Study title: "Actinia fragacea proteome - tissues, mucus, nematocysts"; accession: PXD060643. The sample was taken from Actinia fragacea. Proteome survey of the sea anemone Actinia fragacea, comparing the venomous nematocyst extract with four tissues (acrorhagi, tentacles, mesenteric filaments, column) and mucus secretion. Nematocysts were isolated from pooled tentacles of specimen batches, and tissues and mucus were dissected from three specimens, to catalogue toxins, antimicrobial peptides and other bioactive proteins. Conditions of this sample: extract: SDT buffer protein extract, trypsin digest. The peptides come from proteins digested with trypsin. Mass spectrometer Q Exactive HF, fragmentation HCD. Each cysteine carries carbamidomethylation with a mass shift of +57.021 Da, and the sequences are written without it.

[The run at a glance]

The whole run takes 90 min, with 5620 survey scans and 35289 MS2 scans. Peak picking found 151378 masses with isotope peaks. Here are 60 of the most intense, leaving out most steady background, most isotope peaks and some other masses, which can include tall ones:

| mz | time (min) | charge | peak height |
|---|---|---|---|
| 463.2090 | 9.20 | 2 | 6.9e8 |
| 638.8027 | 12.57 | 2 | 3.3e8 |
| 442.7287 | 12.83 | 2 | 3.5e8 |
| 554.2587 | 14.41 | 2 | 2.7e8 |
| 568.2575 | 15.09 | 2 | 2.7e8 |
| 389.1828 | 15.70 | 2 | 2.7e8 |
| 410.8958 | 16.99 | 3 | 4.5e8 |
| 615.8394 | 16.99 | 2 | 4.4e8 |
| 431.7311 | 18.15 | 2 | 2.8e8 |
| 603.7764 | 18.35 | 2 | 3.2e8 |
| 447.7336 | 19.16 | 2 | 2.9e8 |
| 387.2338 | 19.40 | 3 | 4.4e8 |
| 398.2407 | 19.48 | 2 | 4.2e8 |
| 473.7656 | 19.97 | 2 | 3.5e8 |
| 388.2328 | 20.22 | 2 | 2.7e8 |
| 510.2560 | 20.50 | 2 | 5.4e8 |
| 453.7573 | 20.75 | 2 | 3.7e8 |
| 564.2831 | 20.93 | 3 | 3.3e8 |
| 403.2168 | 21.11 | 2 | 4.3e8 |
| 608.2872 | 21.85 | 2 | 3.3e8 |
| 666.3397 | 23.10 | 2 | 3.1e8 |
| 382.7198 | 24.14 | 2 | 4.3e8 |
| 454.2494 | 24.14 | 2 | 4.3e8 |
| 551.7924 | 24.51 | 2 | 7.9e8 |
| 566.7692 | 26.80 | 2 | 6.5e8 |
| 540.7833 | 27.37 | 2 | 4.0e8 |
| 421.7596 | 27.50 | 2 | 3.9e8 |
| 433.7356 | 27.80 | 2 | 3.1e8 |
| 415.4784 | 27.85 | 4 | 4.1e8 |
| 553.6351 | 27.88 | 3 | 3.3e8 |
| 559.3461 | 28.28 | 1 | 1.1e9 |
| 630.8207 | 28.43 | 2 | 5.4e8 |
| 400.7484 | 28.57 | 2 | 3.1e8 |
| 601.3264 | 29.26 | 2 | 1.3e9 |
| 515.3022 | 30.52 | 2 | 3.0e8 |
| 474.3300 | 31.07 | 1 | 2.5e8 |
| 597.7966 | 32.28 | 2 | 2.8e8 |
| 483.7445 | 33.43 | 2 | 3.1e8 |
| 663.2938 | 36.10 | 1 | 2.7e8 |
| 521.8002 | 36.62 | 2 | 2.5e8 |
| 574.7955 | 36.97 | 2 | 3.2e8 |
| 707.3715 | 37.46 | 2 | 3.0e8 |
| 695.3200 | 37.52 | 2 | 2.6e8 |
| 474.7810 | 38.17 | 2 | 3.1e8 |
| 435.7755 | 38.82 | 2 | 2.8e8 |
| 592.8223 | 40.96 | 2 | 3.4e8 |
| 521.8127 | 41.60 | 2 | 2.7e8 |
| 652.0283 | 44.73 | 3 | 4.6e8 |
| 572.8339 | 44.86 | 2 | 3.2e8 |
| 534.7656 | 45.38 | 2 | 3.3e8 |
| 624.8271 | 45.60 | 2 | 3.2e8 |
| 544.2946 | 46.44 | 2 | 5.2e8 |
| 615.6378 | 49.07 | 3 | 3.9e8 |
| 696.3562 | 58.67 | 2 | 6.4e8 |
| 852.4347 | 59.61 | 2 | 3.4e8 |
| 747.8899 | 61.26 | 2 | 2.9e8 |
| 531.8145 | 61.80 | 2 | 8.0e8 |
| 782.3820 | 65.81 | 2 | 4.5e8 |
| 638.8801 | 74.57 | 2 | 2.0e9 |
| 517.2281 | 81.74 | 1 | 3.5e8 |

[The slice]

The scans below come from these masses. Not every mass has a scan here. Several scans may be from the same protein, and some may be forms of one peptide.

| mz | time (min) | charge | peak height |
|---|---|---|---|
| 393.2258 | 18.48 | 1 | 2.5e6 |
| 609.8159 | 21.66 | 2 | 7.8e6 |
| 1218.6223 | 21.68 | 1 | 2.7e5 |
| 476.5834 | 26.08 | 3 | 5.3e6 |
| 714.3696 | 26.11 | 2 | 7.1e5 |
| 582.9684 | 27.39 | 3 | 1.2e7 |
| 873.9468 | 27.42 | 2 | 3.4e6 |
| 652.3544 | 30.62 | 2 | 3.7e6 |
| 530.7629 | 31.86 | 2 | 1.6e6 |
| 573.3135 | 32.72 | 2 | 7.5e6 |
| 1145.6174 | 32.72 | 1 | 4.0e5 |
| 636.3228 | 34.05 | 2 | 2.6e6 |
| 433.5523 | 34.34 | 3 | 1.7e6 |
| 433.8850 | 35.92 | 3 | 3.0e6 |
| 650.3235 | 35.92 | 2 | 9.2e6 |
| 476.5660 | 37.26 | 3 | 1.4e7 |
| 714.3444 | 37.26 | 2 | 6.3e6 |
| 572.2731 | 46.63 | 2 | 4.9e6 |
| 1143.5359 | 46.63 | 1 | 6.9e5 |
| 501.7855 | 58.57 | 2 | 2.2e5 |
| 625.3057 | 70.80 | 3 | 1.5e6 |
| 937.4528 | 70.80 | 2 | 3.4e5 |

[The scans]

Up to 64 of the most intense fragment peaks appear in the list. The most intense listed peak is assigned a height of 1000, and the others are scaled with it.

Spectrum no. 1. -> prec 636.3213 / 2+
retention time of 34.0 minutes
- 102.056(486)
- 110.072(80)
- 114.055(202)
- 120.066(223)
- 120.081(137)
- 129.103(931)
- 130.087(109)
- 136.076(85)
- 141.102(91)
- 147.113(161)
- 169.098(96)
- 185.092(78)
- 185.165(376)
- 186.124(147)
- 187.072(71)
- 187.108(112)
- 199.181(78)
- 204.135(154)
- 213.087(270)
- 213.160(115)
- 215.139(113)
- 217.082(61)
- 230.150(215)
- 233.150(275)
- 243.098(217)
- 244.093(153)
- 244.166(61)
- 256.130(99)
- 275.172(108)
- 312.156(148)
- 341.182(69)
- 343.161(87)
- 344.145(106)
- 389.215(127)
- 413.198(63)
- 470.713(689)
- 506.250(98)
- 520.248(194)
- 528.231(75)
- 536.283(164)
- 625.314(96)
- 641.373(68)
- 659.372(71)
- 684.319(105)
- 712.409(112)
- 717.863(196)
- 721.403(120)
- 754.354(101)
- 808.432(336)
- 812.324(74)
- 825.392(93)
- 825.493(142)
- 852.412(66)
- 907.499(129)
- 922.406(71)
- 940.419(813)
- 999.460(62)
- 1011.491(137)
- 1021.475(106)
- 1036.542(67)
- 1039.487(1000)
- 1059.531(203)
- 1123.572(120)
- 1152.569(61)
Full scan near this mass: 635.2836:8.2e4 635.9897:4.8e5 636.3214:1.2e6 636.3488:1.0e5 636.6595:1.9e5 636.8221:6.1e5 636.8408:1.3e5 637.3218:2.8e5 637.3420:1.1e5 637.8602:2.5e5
Fragment assignments: y1 120.066 | y2 233.150 | b5 625.314 | b6 754.354 | b7 825.392 | b7^2+ 413.198 | b8 940.419 | b8^2+ 470.713 | b9 1039.487 | b9^2+ 520.248 | b10 1152.569 | y1-H2O 102.056 | y2-H2O 215.139 | b8-H2O 922.406 | b9-H2O 1021.475 | a9 1011.491 | imm(H) 110.072
Peptide: KHDMLEADVIT
Confidence: 0.99
Source protein: Spectrin alpha chain, non-erythrocytic 1-like (LOC116308157, A0A6P8J9G7, Actinia tenebrosa)

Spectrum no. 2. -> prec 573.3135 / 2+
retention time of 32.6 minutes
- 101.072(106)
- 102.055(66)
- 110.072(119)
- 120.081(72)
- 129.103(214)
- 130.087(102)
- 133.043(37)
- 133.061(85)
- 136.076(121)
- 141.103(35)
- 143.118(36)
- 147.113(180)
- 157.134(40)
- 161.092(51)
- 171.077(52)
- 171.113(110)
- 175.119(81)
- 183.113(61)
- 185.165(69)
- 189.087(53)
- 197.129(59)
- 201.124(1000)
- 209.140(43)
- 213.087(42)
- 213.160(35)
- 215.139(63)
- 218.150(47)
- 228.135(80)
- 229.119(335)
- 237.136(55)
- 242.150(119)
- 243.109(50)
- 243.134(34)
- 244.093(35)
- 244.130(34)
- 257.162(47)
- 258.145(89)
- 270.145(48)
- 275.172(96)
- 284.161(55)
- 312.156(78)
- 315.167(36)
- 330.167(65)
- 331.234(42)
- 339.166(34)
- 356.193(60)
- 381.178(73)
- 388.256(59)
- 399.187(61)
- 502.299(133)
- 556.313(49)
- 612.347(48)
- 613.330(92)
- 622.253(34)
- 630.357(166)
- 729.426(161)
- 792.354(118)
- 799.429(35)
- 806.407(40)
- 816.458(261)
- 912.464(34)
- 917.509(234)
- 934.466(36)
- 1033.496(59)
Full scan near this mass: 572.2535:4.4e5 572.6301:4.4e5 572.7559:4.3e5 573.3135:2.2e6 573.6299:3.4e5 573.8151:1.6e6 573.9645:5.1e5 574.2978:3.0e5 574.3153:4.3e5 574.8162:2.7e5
Fragment assignments: y1 147.113 | y2 275.172 | y3 388.256 | y4 502.299 | y5 630.357 | y6 729.426 | y7 816.458 | y8 917.509 | b2 229.119 | b3 330.167 | y1-H2O 129.103 | y1-NH3 130.087 | y2-H2O 257.162 | y2-NH3 258.145 | y5-NH3 613.330 | y7-NH3 799.429 | b3-H2O 312.156 | b4-H2O 399.187 | a2 201.124 | int. TS-CO 161.092 | int. TS-H2O 171.077 | int. TS 189.087 | int. LT-H2O 197.129 | int. LT 215.139 | int. VQ 228.135 | int. LQ 242.150 | int. QN 243.109 | int. SVQ 315.167 | int. QNL 356.193 | imm(Q) 101.072
Peptide: DLTSVQNLQK
Confidence: 0.99
Source protein: Spectrin alpha chain, non-erythrocytic 1-like (LOC116308157, A0A6P8J9G7, Actinia tenebrosa)

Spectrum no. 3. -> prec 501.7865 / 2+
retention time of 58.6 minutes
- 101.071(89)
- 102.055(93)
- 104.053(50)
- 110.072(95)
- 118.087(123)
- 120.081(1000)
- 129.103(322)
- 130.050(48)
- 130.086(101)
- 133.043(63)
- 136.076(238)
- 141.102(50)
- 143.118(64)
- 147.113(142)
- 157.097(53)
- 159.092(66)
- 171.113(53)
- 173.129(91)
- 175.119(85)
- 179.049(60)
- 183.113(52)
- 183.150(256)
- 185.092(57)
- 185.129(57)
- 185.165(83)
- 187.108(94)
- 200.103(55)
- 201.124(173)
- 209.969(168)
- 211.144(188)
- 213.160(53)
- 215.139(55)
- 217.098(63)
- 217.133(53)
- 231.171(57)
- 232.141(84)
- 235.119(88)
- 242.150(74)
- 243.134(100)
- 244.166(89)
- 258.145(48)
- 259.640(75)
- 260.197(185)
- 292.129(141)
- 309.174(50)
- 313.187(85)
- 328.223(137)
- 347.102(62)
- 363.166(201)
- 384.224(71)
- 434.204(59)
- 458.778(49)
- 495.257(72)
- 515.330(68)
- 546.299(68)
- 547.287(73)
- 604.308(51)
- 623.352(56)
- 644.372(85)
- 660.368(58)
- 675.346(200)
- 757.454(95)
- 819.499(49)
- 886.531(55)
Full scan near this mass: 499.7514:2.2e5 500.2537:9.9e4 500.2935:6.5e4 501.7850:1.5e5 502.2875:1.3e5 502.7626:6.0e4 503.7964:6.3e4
Fragment assignments: y1 118.087 | y2 231.171 | y3 328.223 | b2 292.129 | b3 363.166 | b5 604.308 | b6 675.346 | y2-H2O 213.160 | imm(Q) 101.071 | imm(Y) 136.076
Peptide: YQALQAPLV
Confidence: 0.99
Source protein: Spectrin alpha chain, non-erythrocytic 1-like (LOC116308157, A0A6P8J9G7, Actinia tenebrosa)

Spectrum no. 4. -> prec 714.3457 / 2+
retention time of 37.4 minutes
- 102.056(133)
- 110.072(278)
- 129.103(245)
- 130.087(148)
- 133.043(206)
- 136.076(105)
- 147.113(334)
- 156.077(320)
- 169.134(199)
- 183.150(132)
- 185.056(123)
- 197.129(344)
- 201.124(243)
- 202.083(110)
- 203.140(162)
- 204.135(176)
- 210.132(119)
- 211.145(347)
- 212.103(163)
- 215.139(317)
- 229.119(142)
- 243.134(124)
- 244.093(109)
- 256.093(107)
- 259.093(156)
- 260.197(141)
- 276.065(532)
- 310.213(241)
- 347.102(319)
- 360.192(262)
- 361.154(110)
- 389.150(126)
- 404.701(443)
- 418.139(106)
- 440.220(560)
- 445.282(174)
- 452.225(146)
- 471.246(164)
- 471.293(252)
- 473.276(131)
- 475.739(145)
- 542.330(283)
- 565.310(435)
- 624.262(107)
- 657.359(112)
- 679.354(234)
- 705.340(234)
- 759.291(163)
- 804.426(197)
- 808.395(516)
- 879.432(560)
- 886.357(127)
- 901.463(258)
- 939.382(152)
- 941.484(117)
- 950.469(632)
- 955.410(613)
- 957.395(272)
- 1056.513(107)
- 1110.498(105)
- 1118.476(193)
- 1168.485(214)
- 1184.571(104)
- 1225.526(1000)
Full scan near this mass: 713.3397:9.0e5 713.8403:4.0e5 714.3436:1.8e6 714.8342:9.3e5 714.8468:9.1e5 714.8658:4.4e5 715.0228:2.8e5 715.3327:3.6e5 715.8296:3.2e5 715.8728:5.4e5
Fragment assignments: y1 147.113 | y2 260.197 | y4 471.293 | y5 542.330 | y6 657.359 | y7 804.426 | y8 941.484 | y8^2+ 471.246 | y9 1056.513 | b2 259.093 | b5 624.262 | b7 886.357 | b8 957.395 | b10 1168.485 | y1-H2O 129.103 | y1-NH3 130.087 | b8-H2O 939.382 | a1 102.056 | prec-H2O^2+ 705.340 | imm(H) 110.072
Peptide: EELDHFDAPNIK
Confidence: 0.99
Source protein: Spectrin alpha chain, non-erythrocytic 1-like (LOC116308157, A0A6P8J9G7, Actinia tenebrosa)

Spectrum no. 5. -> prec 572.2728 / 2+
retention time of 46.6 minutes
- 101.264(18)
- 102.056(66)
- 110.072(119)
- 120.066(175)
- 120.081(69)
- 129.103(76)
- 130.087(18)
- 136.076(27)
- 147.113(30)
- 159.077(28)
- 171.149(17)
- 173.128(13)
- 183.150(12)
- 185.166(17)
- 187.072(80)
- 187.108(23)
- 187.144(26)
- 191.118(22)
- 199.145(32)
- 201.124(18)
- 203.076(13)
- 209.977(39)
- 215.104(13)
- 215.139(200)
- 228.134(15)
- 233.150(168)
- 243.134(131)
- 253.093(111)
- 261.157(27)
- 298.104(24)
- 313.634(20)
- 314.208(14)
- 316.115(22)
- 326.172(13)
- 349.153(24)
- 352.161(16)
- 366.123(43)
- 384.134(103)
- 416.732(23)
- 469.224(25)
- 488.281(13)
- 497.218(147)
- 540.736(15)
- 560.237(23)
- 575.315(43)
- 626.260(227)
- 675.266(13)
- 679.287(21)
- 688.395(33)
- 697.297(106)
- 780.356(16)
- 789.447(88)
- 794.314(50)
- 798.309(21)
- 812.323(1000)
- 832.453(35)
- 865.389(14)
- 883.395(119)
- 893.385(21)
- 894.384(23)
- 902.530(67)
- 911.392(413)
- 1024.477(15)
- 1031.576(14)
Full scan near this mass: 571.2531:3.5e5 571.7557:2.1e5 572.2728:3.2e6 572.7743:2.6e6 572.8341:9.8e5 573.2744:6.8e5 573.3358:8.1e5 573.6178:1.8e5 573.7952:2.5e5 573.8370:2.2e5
Compared with scan 1, this peptide measures about 128.10 Da lighter. Recurring here: scan 1's y1 and y2. Moved by the same mass, divided by the ion's charge: that scan's b5 to 497.218 (b4 here), b6 to 626.260 (b5 here), b7 to 697.297 (b6 here), b7^2+ to 349.153 (b6^2+ here), b8 to 812.323 (b7 here).
Fragment assignments: y1 120.066 | y2 233.150 | b2 253.093 | b3 384.134 | b4 497.218 | b5 626.260 | b5^2+ 313.634 | b6 697.297 | b6^2+ 349.153 | b7 812.323 | b8 911.392 | b9 1024.477 | y1-H2O 102.056 | y2-H2O 215.139 | y3-H2O 314.208 | b3-H2O 366.123 | b6-H2O 679.287 | b7-H2O 794.314 | b8-H2O 893.385 | a4 469.224 | a8 883.395 | int. AD-CO 159.077 | int. AD 187.072 | int. DV-CO 187.108 | int. DV 215.104 | int. LE 243.134 | int. EAD-H2O 298.104 | int. EAD 316.115 | imm(H) 110.072 | b8-H2O 13C 894.384
Peptide: HDMLEADVIT
Confidence: 0.99
Source protein: Spectrin alpha chain, non-erythrocytic 1-like (LOC116308157, A0A6P8J9G7, Actinia tenebrosa)

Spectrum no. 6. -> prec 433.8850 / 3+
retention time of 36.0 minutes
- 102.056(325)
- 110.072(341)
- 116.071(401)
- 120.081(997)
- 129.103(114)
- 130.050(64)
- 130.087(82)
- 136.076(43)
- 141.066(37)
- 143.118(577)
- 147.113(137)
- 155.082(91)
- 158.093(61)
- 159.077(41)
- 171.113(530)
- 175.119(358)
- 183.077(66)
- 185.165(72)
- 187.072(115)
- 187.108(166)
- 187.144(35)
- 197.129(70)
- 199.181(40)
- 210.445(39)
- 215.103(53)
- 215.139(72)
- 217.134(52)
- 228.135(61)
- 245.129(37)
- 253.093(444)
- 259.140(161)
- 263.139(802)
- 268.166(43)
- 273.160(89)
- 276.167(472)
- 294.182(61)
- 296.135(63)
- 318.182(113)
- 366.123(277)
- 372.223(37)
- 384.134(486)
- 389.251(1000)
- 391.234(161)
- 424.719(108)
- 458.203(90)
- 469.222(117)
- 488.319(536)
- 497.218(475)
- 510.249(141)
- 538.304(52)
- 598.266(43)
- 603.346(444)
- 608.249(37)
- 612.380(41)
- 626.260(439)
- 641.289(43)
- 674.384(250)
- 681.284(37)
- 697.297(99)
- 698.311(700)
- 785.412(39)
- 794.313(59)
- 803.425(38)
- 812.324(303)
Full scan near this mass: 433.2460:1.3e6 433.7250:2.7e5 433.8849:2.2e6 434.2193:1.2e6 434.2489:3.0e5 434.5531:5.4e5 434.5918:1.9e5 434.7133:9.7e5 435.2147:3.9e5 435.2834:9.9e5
Against scan 5, this peptide measures about 156.10 Da heavier. Shared peaks include scan 5's b2, b3, b4, b5, b6 and b7. Moved by the same mass: scan 5's y1 to 276.167 (y2 here), y2 to 389.251 (y3 here).
Fragment assignments: y1 175.119 | y2 276.167 | y3 389.251 | y4 488.319 | y5 603.346 | y6 674.384 | y7 803.425 | b2 253.093 | b3 384.134 | b4 497.218 | b5 626.260 | b6 697.297 | b7 812.324 | y1-NH3 158.093 | y2-NH3 259.140 | y3-NH3 372.223 | y7-H2O 785.412 | b3-H2O 366.123 | b5-H2O 608.249 | b7-H2O 794.313 | a4 469.222 | a5 598.266 | int. AD-CO 159.077 | int. AD 187.072 | int. DV-CO 187.108 | int. IT-CO 187.144 | int. IT-H2O 197.129 | int. DV 215.103 | int. IT 215.139 | imm(E) 102.056 | imm(H) 110.072
Peptide: HDMLEADVITR
Confidence: 0.99
Source protein: Spectrin alpha chain, non-erythrocytic 1-like (LOC116308157, A0A6P8J9G7, Actinia tenebrosa)

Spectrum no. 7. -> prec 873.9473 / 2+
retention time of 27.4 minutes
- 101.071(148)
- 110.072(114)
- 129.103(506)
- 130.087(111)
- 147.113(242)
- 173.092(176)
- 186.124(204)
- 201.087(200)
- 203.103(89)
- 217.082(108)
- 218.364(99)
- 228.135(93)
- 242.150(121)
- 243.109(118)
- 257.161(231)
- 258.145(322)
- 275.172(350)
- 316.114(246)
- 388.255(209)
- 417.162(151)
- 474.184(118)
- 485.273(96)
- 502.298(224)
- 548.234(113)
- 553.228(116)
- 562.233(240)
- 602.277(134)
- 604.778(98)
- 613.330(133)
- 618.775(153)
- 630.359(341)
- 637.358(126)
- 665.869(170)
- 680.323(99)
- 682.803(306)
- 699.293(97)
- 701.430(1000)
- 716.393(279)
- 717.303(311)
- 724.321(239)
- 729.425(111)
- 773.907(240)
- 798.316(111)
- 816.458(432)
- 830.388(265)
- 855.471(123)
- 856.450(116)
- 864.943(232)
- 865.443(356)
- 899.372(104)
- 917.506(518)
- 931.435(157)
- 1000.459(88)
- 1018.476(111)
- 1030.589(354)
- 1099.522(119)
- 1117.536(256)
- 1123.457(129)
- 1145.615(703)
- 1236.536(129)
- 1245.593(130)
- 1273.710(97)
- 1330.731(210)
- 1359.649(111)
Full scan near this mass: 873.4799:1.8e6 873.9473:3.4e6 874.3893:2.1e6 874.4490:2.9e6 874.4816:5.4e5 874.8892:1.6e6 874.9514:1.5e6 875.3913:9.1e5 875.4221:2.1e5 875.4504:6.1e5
Relative to scan 2, this peptide measures about 601.27 Da heavier. Shared peaks include scan 2's y1, y2, y3, y4, y5, y6, y7 and y8. Shifted by that mass: scan 2's b2 to 830.388 (b8 here), b3 to 931.435 (b9 here).
Fragment assignments: y1 147.113 | y2 275.172 | y3 388.255 | y4 502.298 | y5 630.359 | y6 729.425 | y7 816.458 | y8 917.506 | y9 1030.589 | y10 1145.615 | y11 1273.710 | y11^2+ 637.358 | y12 1330.731 | y12^2+ 665.869 | y13^2+ 716.393 | y14^2+ 773.907 | b2 201.087 | b3 316.114 | b4 417.162 | b5 474.184 | b6 602.277 | b7 717.303 | b8 830.388 | b9 931.435 | b10 1018.476 | b11 1117.536 | b12 1245.593 | b13 1359.649 | b13^2+ 680.323 | y1-H2O 129.103 | y1-NH3 130.087 | y2-H2O 257.161 | y2-NH3 258.145 | y4-NH3 485.273 | y5-NH3 613.330 | b7-H2O 699.293 | b10-H2O 1000.459 | b11-H2O 1099.522 | a2 173.092 | prec-H2O^2+ 864.943 | int. GK 186.124 | int. DT 217.082 | int. VQ 228.135 | int. LQ 242.150 | int. QN 243.109 | imm(Q) 101.071 | prec-H2O^2+ 13C 865.443
Peptide: AEDTGKDLTSVQNLQK
Confidence: 0.99
Source protein: Spectrin alpha chain, non-erythrocytic 1-like (LOC116308157, A0A6P8J9G7, Actinia tenebrosa)

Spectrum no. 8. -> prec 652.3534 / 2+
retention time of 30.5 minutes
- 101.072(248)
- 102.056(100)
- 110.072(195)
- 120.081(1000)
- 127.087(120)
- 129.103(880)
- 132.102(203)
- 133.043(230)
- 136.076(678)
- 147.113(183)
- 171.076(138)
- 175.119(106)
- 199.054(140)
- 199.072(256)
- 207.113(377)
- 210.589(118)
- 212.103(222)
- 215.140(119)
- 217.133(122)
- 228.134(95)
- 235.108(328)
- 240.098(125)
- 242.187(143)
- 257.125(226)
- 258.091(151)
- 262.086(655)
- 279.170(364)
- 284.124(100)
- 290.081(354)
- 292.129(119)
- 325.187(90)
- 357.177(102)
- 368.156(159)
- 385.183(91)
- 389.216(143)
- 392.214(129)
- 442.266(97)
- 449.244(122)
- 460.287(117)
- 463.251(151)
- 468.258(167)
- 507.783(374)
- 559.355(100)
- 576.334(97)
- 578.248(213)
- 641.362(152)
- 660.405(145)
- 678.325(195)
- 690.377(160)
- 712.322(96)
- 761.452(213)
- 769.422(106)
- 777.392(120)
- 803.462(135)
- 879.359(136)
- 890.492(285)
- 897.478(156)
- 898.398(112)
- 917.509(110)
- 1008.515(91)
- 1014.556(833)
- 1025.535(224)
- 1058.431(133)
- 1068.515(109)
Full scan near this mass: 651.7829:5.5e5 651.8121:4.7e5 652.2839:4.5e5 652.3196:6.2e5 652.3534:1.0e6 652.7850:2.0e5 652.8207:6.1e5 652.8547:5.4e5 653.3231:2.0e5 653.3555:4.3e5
Fragment assignments: y1 132.102 | y2 279.170 | b2 242.187 | b4 442.266 | b6 641.362 | b7 769.422 | b8 897.478 | b8^2+ 449.244 | b9 1025.535 | y3-H2O 389.216 | b9-NH3 1008.515 | imm(Q) 101.072 | imm(E) 102.056 | imm(F) 120.081
Peptide: LKEAAQQQQFI
Confidence: 0.99
Source protein: Spectrin alpha chain, non-erythrocytic 1-like (LOC116308157, A0A6P8J9G7, Actinia tenebrosa)

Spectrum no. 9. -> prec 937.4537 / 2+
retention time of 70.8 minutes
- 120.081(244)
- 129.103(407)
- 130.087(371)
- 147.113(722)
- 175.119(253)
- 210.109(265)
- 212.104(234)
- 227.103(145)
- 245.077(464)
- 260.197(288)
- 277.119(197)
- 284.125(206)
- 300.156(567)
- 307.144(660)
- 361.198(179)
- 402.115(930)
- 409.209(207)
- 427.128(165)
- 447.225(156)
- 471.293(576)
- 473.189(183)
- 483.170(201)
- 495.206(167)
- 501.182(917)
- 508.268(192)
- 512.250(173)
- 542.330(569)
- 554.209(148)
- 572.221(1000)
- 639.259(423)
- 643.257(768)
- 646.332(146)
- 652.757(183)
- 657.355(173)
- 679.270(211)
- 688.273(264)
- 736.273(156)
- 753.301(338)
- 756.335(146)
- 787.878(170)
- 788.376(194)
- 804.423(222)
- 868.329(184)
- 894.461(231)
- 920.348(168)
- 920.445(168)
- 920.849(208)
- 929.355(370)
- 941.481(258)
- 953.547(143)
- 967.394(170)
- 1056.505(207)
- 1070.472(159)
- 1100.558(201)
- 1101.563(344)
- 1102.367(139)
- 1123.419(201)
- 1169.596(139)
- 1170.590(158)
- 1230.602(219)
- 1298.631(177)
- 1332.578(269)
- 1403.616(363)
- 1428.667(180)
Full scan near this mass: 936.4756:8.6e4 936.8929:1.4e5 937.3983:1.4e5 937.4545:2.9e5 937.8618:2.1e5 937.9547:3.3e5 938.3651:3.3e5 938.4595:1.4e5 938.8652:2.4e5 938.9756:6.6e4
Compared with scan 4, the neutral mass is about 446.22 Da heavier. The peaks in common include scan 4's y1, y2, y4, y5, y6, y7, y8 and y9. Shifted by that mass: scan 4's b5 to 1070.472 (b9 here), b7 to 1332.578 (b11 here), b8 to 1403.616 (b12 here).
Fragment assignments: y1 147.113 | y2 260.197 | y4 471.293 | y5 542.330 | y6 657.355 | y7 804.423 | y8 941.481 | y9 1056.505 | y10 1169.596 | y11 1298.631 | y13^2+ 787.878 | b3 300.156 | b4 447.225 | b9 1070.472 | b11 1332.578 | b12 1403.616 | y1-H2O 129.103 | y1-NH3 130.087 | int. DAP 284.125 | imm(F) 120.081 | y13^2+ 13C 788.376 | y10 13C 1170.590
Peptide: ADLFEELDHFDAPNIK
Confidence: 0.99
Source protein: Spectrin alpha chain, non-erythrocytic 1-like (LOC116308157, A0A6P8J9G7, Actinia tenebrosa)

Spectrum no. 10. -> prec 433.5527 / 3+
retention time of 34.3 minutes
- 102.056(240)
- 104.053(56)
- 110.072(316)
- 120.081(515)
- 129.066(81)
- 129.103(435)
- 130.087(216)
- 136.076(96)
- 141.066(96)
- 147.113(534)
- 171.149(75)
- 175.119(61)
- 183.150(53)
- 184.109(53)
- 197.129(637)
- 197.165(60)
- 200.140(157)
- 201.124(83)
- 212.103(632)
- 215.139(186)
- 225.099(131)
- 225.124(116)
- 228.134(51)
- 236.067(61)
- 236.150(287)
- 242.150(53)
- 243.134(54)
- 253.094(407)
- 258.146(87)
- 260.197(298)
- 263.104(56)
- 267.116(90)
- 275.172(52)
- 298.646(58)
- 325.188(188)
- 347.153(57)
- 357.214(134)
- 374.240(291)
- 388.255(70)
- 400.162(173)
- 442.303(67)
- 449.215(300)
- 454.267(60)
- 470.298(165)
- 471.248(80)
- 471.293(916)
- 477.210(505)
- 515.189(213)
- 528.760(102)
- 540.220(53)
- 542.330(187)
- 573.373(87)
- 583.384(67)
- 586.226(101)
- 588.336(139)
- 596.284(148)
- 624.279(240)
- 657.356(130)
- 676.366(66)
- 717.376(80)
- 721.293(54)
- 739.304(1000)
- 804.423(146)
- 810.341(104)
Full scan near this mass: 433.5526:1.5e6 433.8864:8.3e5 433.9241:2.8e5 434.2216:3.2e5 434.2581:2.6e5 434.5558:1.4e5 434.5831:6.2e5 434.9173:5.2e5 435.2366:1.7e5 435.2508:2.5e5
Against scan 4, the neutral mass is about 129.04 Da lighter. Shared peaks include that scan's y1, y2, y4, y5, y6, y7 and y8^2+.
Fragment assignments: y1 147.113 | y2 260.197 | y3 374.240 | y4 471.293 | y4^2+ 236.150 | y5 542.330 | y6 657.356 | y7 804.423 | y8^2+ 471.248 | y9^2+ 528.760 | b2 243.134 | y1-H2O 129.103 | y1-NH3 130.087 | y3-NH3 357.214 | y4-NH3 454.267 | b2-H2O 225.124 | b4-H2O 477.210 | b5-H2O 624.279 | b6-H2O 739.304 | b7-H2O 810.341 | a1 102.056 | a2 215.139 | int. PN-CO 184.109 | int. NI-CO 200.140 | int. PN 212.103 | int. DH-CO 225.099 | int. NI 228.134 | int. DH 253.094 | int. FD 263.104 | int. PNI 325.188 | int. DHF 400.162 | int. DHFD 515.189 | imm(H) 110.072 | imm(F) 120.081
Peptide: ELDHFDAPNIK
Confidence: 0.99
Source protein: Spectrin alpha chain, non-erythrocytic 1-like (LOC116308157, A0A6P8J9G7, Actinia tenebrosa)

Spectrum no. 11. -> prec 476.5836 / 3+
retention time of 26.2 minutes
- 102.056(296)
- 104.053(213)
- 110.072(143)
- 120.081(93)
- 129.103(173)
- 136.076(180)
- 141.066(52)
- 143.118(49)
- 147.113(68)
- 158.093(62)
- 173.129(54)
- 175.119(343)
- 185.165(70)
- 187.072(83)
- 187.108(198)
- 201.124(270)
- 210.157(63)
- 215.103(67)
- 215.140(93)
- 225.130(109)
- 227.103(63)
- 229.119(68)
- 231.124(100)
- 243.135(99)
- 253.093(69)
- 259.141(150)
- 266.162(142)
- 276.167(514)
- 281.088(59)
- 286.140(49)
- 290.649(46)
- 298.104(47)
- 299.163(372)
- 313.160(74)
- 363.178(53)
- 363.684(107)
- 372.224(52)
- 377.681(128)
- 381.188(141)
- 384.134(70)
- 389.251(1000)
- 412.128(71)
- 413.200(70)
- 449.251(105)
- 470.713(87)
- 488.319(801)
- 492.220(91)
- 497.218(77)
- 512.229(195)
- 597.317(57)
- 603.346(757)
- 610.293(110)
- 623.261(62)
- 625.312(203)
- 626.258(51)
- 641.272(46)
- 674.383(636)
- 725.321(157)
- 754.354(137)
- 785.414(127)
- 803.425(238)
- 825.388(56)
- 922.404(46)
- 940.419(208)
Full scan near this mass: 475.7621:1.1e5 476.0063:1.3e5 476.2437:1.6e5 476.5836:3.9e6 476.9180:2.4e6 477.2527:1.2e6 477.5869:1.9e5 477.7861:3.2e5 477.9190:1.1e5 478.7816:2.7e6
Compared with scan 6, this peptide measures about 128.10 Da heavier. The peaks in common include that scan's y1, y2, y3, y4, y5, y6 and y7. Moved by the same mass: that scan's b2 to 381.188 (b3 here), b3 to 512.229 (b4 here), b4 to 625.312 (b5 here), b5 to 754.354 (b6 here), b6 to 825.388 (b7 here).
Fragment assignments: y1 175.119 | y2 276.167 | y3 389.251 | y4 488.319 | y5 603.346 | y6 674.383 | y7 803.425 | b2 266.162 | b3 381.188 | b4 512.229 | b5 625.312 | b5^2+ 313.160 | b6 754.354 | b6^2+ 377.681 | b7 825.388 | b7^2+ 413.200 | b8 940.419 | b8^2+ 470.713 | y1-NH3 158.093 | y2-NH3 259.141 | y3-NH3 372.224 | y7-H2O 785.414 | b3-H2O 363.178 | b8-H2O 922.404 | a5 597.317 | int. AD 187.072 | int. DV-CO 187.108 | int. DV 215.103 | int. IT 215.140 | int. LE 243.135 | int. HD 253.093 | int. ADV 286.140 | int. HDM 384.134 | int. HDML 497.218 | imm(E) 102.056 | imm(M) 104.053 | imm(H) 110.072
Peptide: KHDMLEADVITR
Confidence: 0.99
Source protein: Spectrin alpha chain, non-erythrocytic 1-like (LOC116308157, A0A6P8J9G7, Actinia tenebrosa)

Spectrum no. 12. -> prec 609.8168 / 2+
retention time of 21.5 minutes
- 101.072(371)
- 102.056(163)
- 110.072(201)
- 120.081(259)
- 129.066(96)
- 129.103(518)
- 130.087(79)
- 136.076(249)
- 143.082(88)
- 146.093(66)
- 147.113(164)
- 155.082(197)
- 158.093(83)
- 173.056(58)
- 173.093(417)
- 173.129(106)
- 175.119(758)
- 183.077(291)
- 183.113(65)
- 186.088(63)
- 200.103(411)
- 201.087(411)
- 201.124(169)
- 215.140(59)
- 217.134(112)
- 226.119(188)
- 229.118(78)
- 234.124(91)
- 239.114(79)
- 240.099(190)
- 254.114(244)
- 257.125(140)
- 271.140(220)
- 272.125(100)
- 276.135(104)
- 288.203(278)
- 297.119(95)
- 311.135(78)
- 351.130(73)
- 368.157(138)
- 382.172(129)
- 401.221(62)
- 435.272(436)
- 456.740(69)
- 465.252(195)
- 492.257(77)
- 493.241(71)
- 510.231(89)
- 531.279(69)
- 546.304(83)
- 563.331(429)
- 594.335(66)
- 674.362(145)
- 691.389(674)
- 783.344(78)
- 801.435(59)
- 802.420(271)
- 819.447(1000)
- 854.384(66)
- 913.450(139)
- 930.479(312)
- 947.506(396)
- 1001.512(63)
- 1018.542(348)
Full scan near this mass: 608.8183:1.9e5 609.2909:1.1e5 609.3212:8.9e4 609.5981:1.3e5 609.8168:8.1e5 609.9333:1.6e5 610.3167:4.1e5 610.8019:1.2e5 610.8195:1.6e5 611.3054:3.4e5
Fragment assignments: y1 175.119 | y2 288.203 | y3 435.272 | y4 563.331 | y5 691.389 | y6 819.447 | y7 947.506 | y8 1018.542 | b2 201.087 | b3 272.125 | y1-NH3 158.093 | y4-NH3 546.304 | y5-NH3 674.362 | y6-NH3 802.420 | y7-NH3 930.479 | y8-NH3 1001.512 | b2-H2O 183.077 | b3-H2O 254.114 | b4-H2O 382.172 | b5-H2O 510.231 | a1 102.056 | a2 173.093 | int. AA 143.082 | int. AQ 200.103 | int. QQ 257.125 | int. AAQ 271.140 | int. QF 276.135 | imm(Q) 101.072 | imm(F) 120.081
Peptide: EAAQQQQFIR
Confidence: 0.99
Source protein: Spectrin alpha chain, non-erythrocytic 1-like (LOC116308157, A0A6P8J9G7, Actinia tenebrosa)

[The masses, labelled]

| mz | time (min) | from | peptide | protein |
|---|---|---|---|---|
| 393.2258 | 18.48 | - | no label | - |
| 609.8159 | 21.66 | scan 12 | EAAQQQQFIR | Spectrin alpha chain, non-erythrocytic 1-like (A0A6P8J9G7) |
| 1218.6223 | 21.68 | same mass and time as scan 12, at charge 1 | EAAQQQQFIR | Spectrin alpha chain, non-erythrocytic 1-like (A0A6P8J9G7) |
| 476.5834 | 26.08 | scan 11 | KHDMLEADVITR | Spectrin alpha chain, non-erythrocytic 1-like (A0A6P8J9G7) |
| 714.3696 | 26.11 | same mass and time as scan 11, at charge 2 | KHDMLEADVITR | Spectrin alpha chain, non-erythrocytic 1-like (A0A6P8J9G7) |
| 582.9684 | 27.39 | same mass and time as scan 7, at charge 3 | AEDTGKDLTSVQNLQK | Spectrin alpha chain, non-erythrocytic 1-like (A0A6P8J9G7) |
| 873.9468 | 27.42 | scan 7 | AEDTGKDLTSVQNLQK | Spectrin alpha chain, non-erythrocytic 1-like (A0A6P8J9G7) |
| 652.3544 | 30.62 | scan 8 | LKEAAQQQQFI | Spectrin alpha chain, non-erythrocytic 1-like (A0A6P8J9G7) |
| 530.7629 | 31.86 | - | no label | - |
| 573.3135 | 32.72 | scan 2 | DLTSVQNLQK | Spectrin alpha chain, non-erythrocytic 1-like (A0A6P8J9G7) |
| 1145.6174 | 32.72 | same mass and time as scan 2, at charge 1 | DLTSVQNLQK | Spectrin alpha chain, non-erythrocytic 1-like (A0A6P8J9G7) |
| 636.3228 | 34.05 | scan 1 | KHDMLEADVIT | Spectrin alpha chain, non-erythrocytic 1-like (A0A6P8J9G7) |
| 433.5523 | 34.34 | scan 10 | ELDHFDAPNIK | Spectrin alpha chain, non-erythrocytic 1-like (A0A6P8J9G7) |
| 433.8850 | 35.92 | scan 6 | HDMLEADVITR | Spectrin alpha chain, non-erythrocytic 1-like (A0A6P8J9G7) |
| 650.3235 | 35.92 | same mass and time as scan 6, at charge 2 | HDMLEADVITR | Spectrin alpha chain, non-erythrocytic 1-like (A0A6P8J9G7) |
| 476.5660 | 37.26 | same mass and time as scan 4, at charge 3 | EELDHFDAPNIK | Spectrin alpha chain, non-erythrocytic 1-like (A0A6P8J9G7) |
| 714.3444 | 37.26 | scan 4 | EELDHFDAPNIK | Spectrin alpha chain, non-erythrocytic 1-like (A0A6P8J9G7) |
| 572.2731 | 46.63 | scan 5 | HDMLEADVIT | Spectrin alpha chain, non-erythrocytic 1-like (A0A6P8J9G7) |
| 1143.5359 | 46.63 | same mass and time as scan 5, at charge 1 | HDMLEADVIT | Spectrin alpha chain, non-erythrocytic 1-like (A0A6P8J9G7) |
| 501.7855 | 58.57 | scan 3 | YQALQAPLV | Spectrin alpha chain, non-erythrocytic 1-like (A0A6P8J9G7) |
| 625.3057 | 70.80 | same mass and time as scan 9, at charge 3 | ADLFEELDHFDAPNIK | Spectrin alpha chain, non-erythrocytic 1-like (A0A6P8J9G7) |
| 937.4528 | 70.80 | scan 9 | ADLFEELDHFDAPNIK | Spectrin alpha chain, non-erythrocytic 1-like (A0A6P8J9G7) |

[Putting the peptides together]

- Scans 1, 2, 3, 4, 5, 6, 7, 8, 9, 10, 11 and 12: 12 peptides of Spectrin alpha chain, non-erythrocytic 1-like (LOC116308157, A0A6P8J9G7, Actinia tenebrosa). These scans cover residues 677-688, 706-733, 744-759 and 769-777 of its 2414 residues.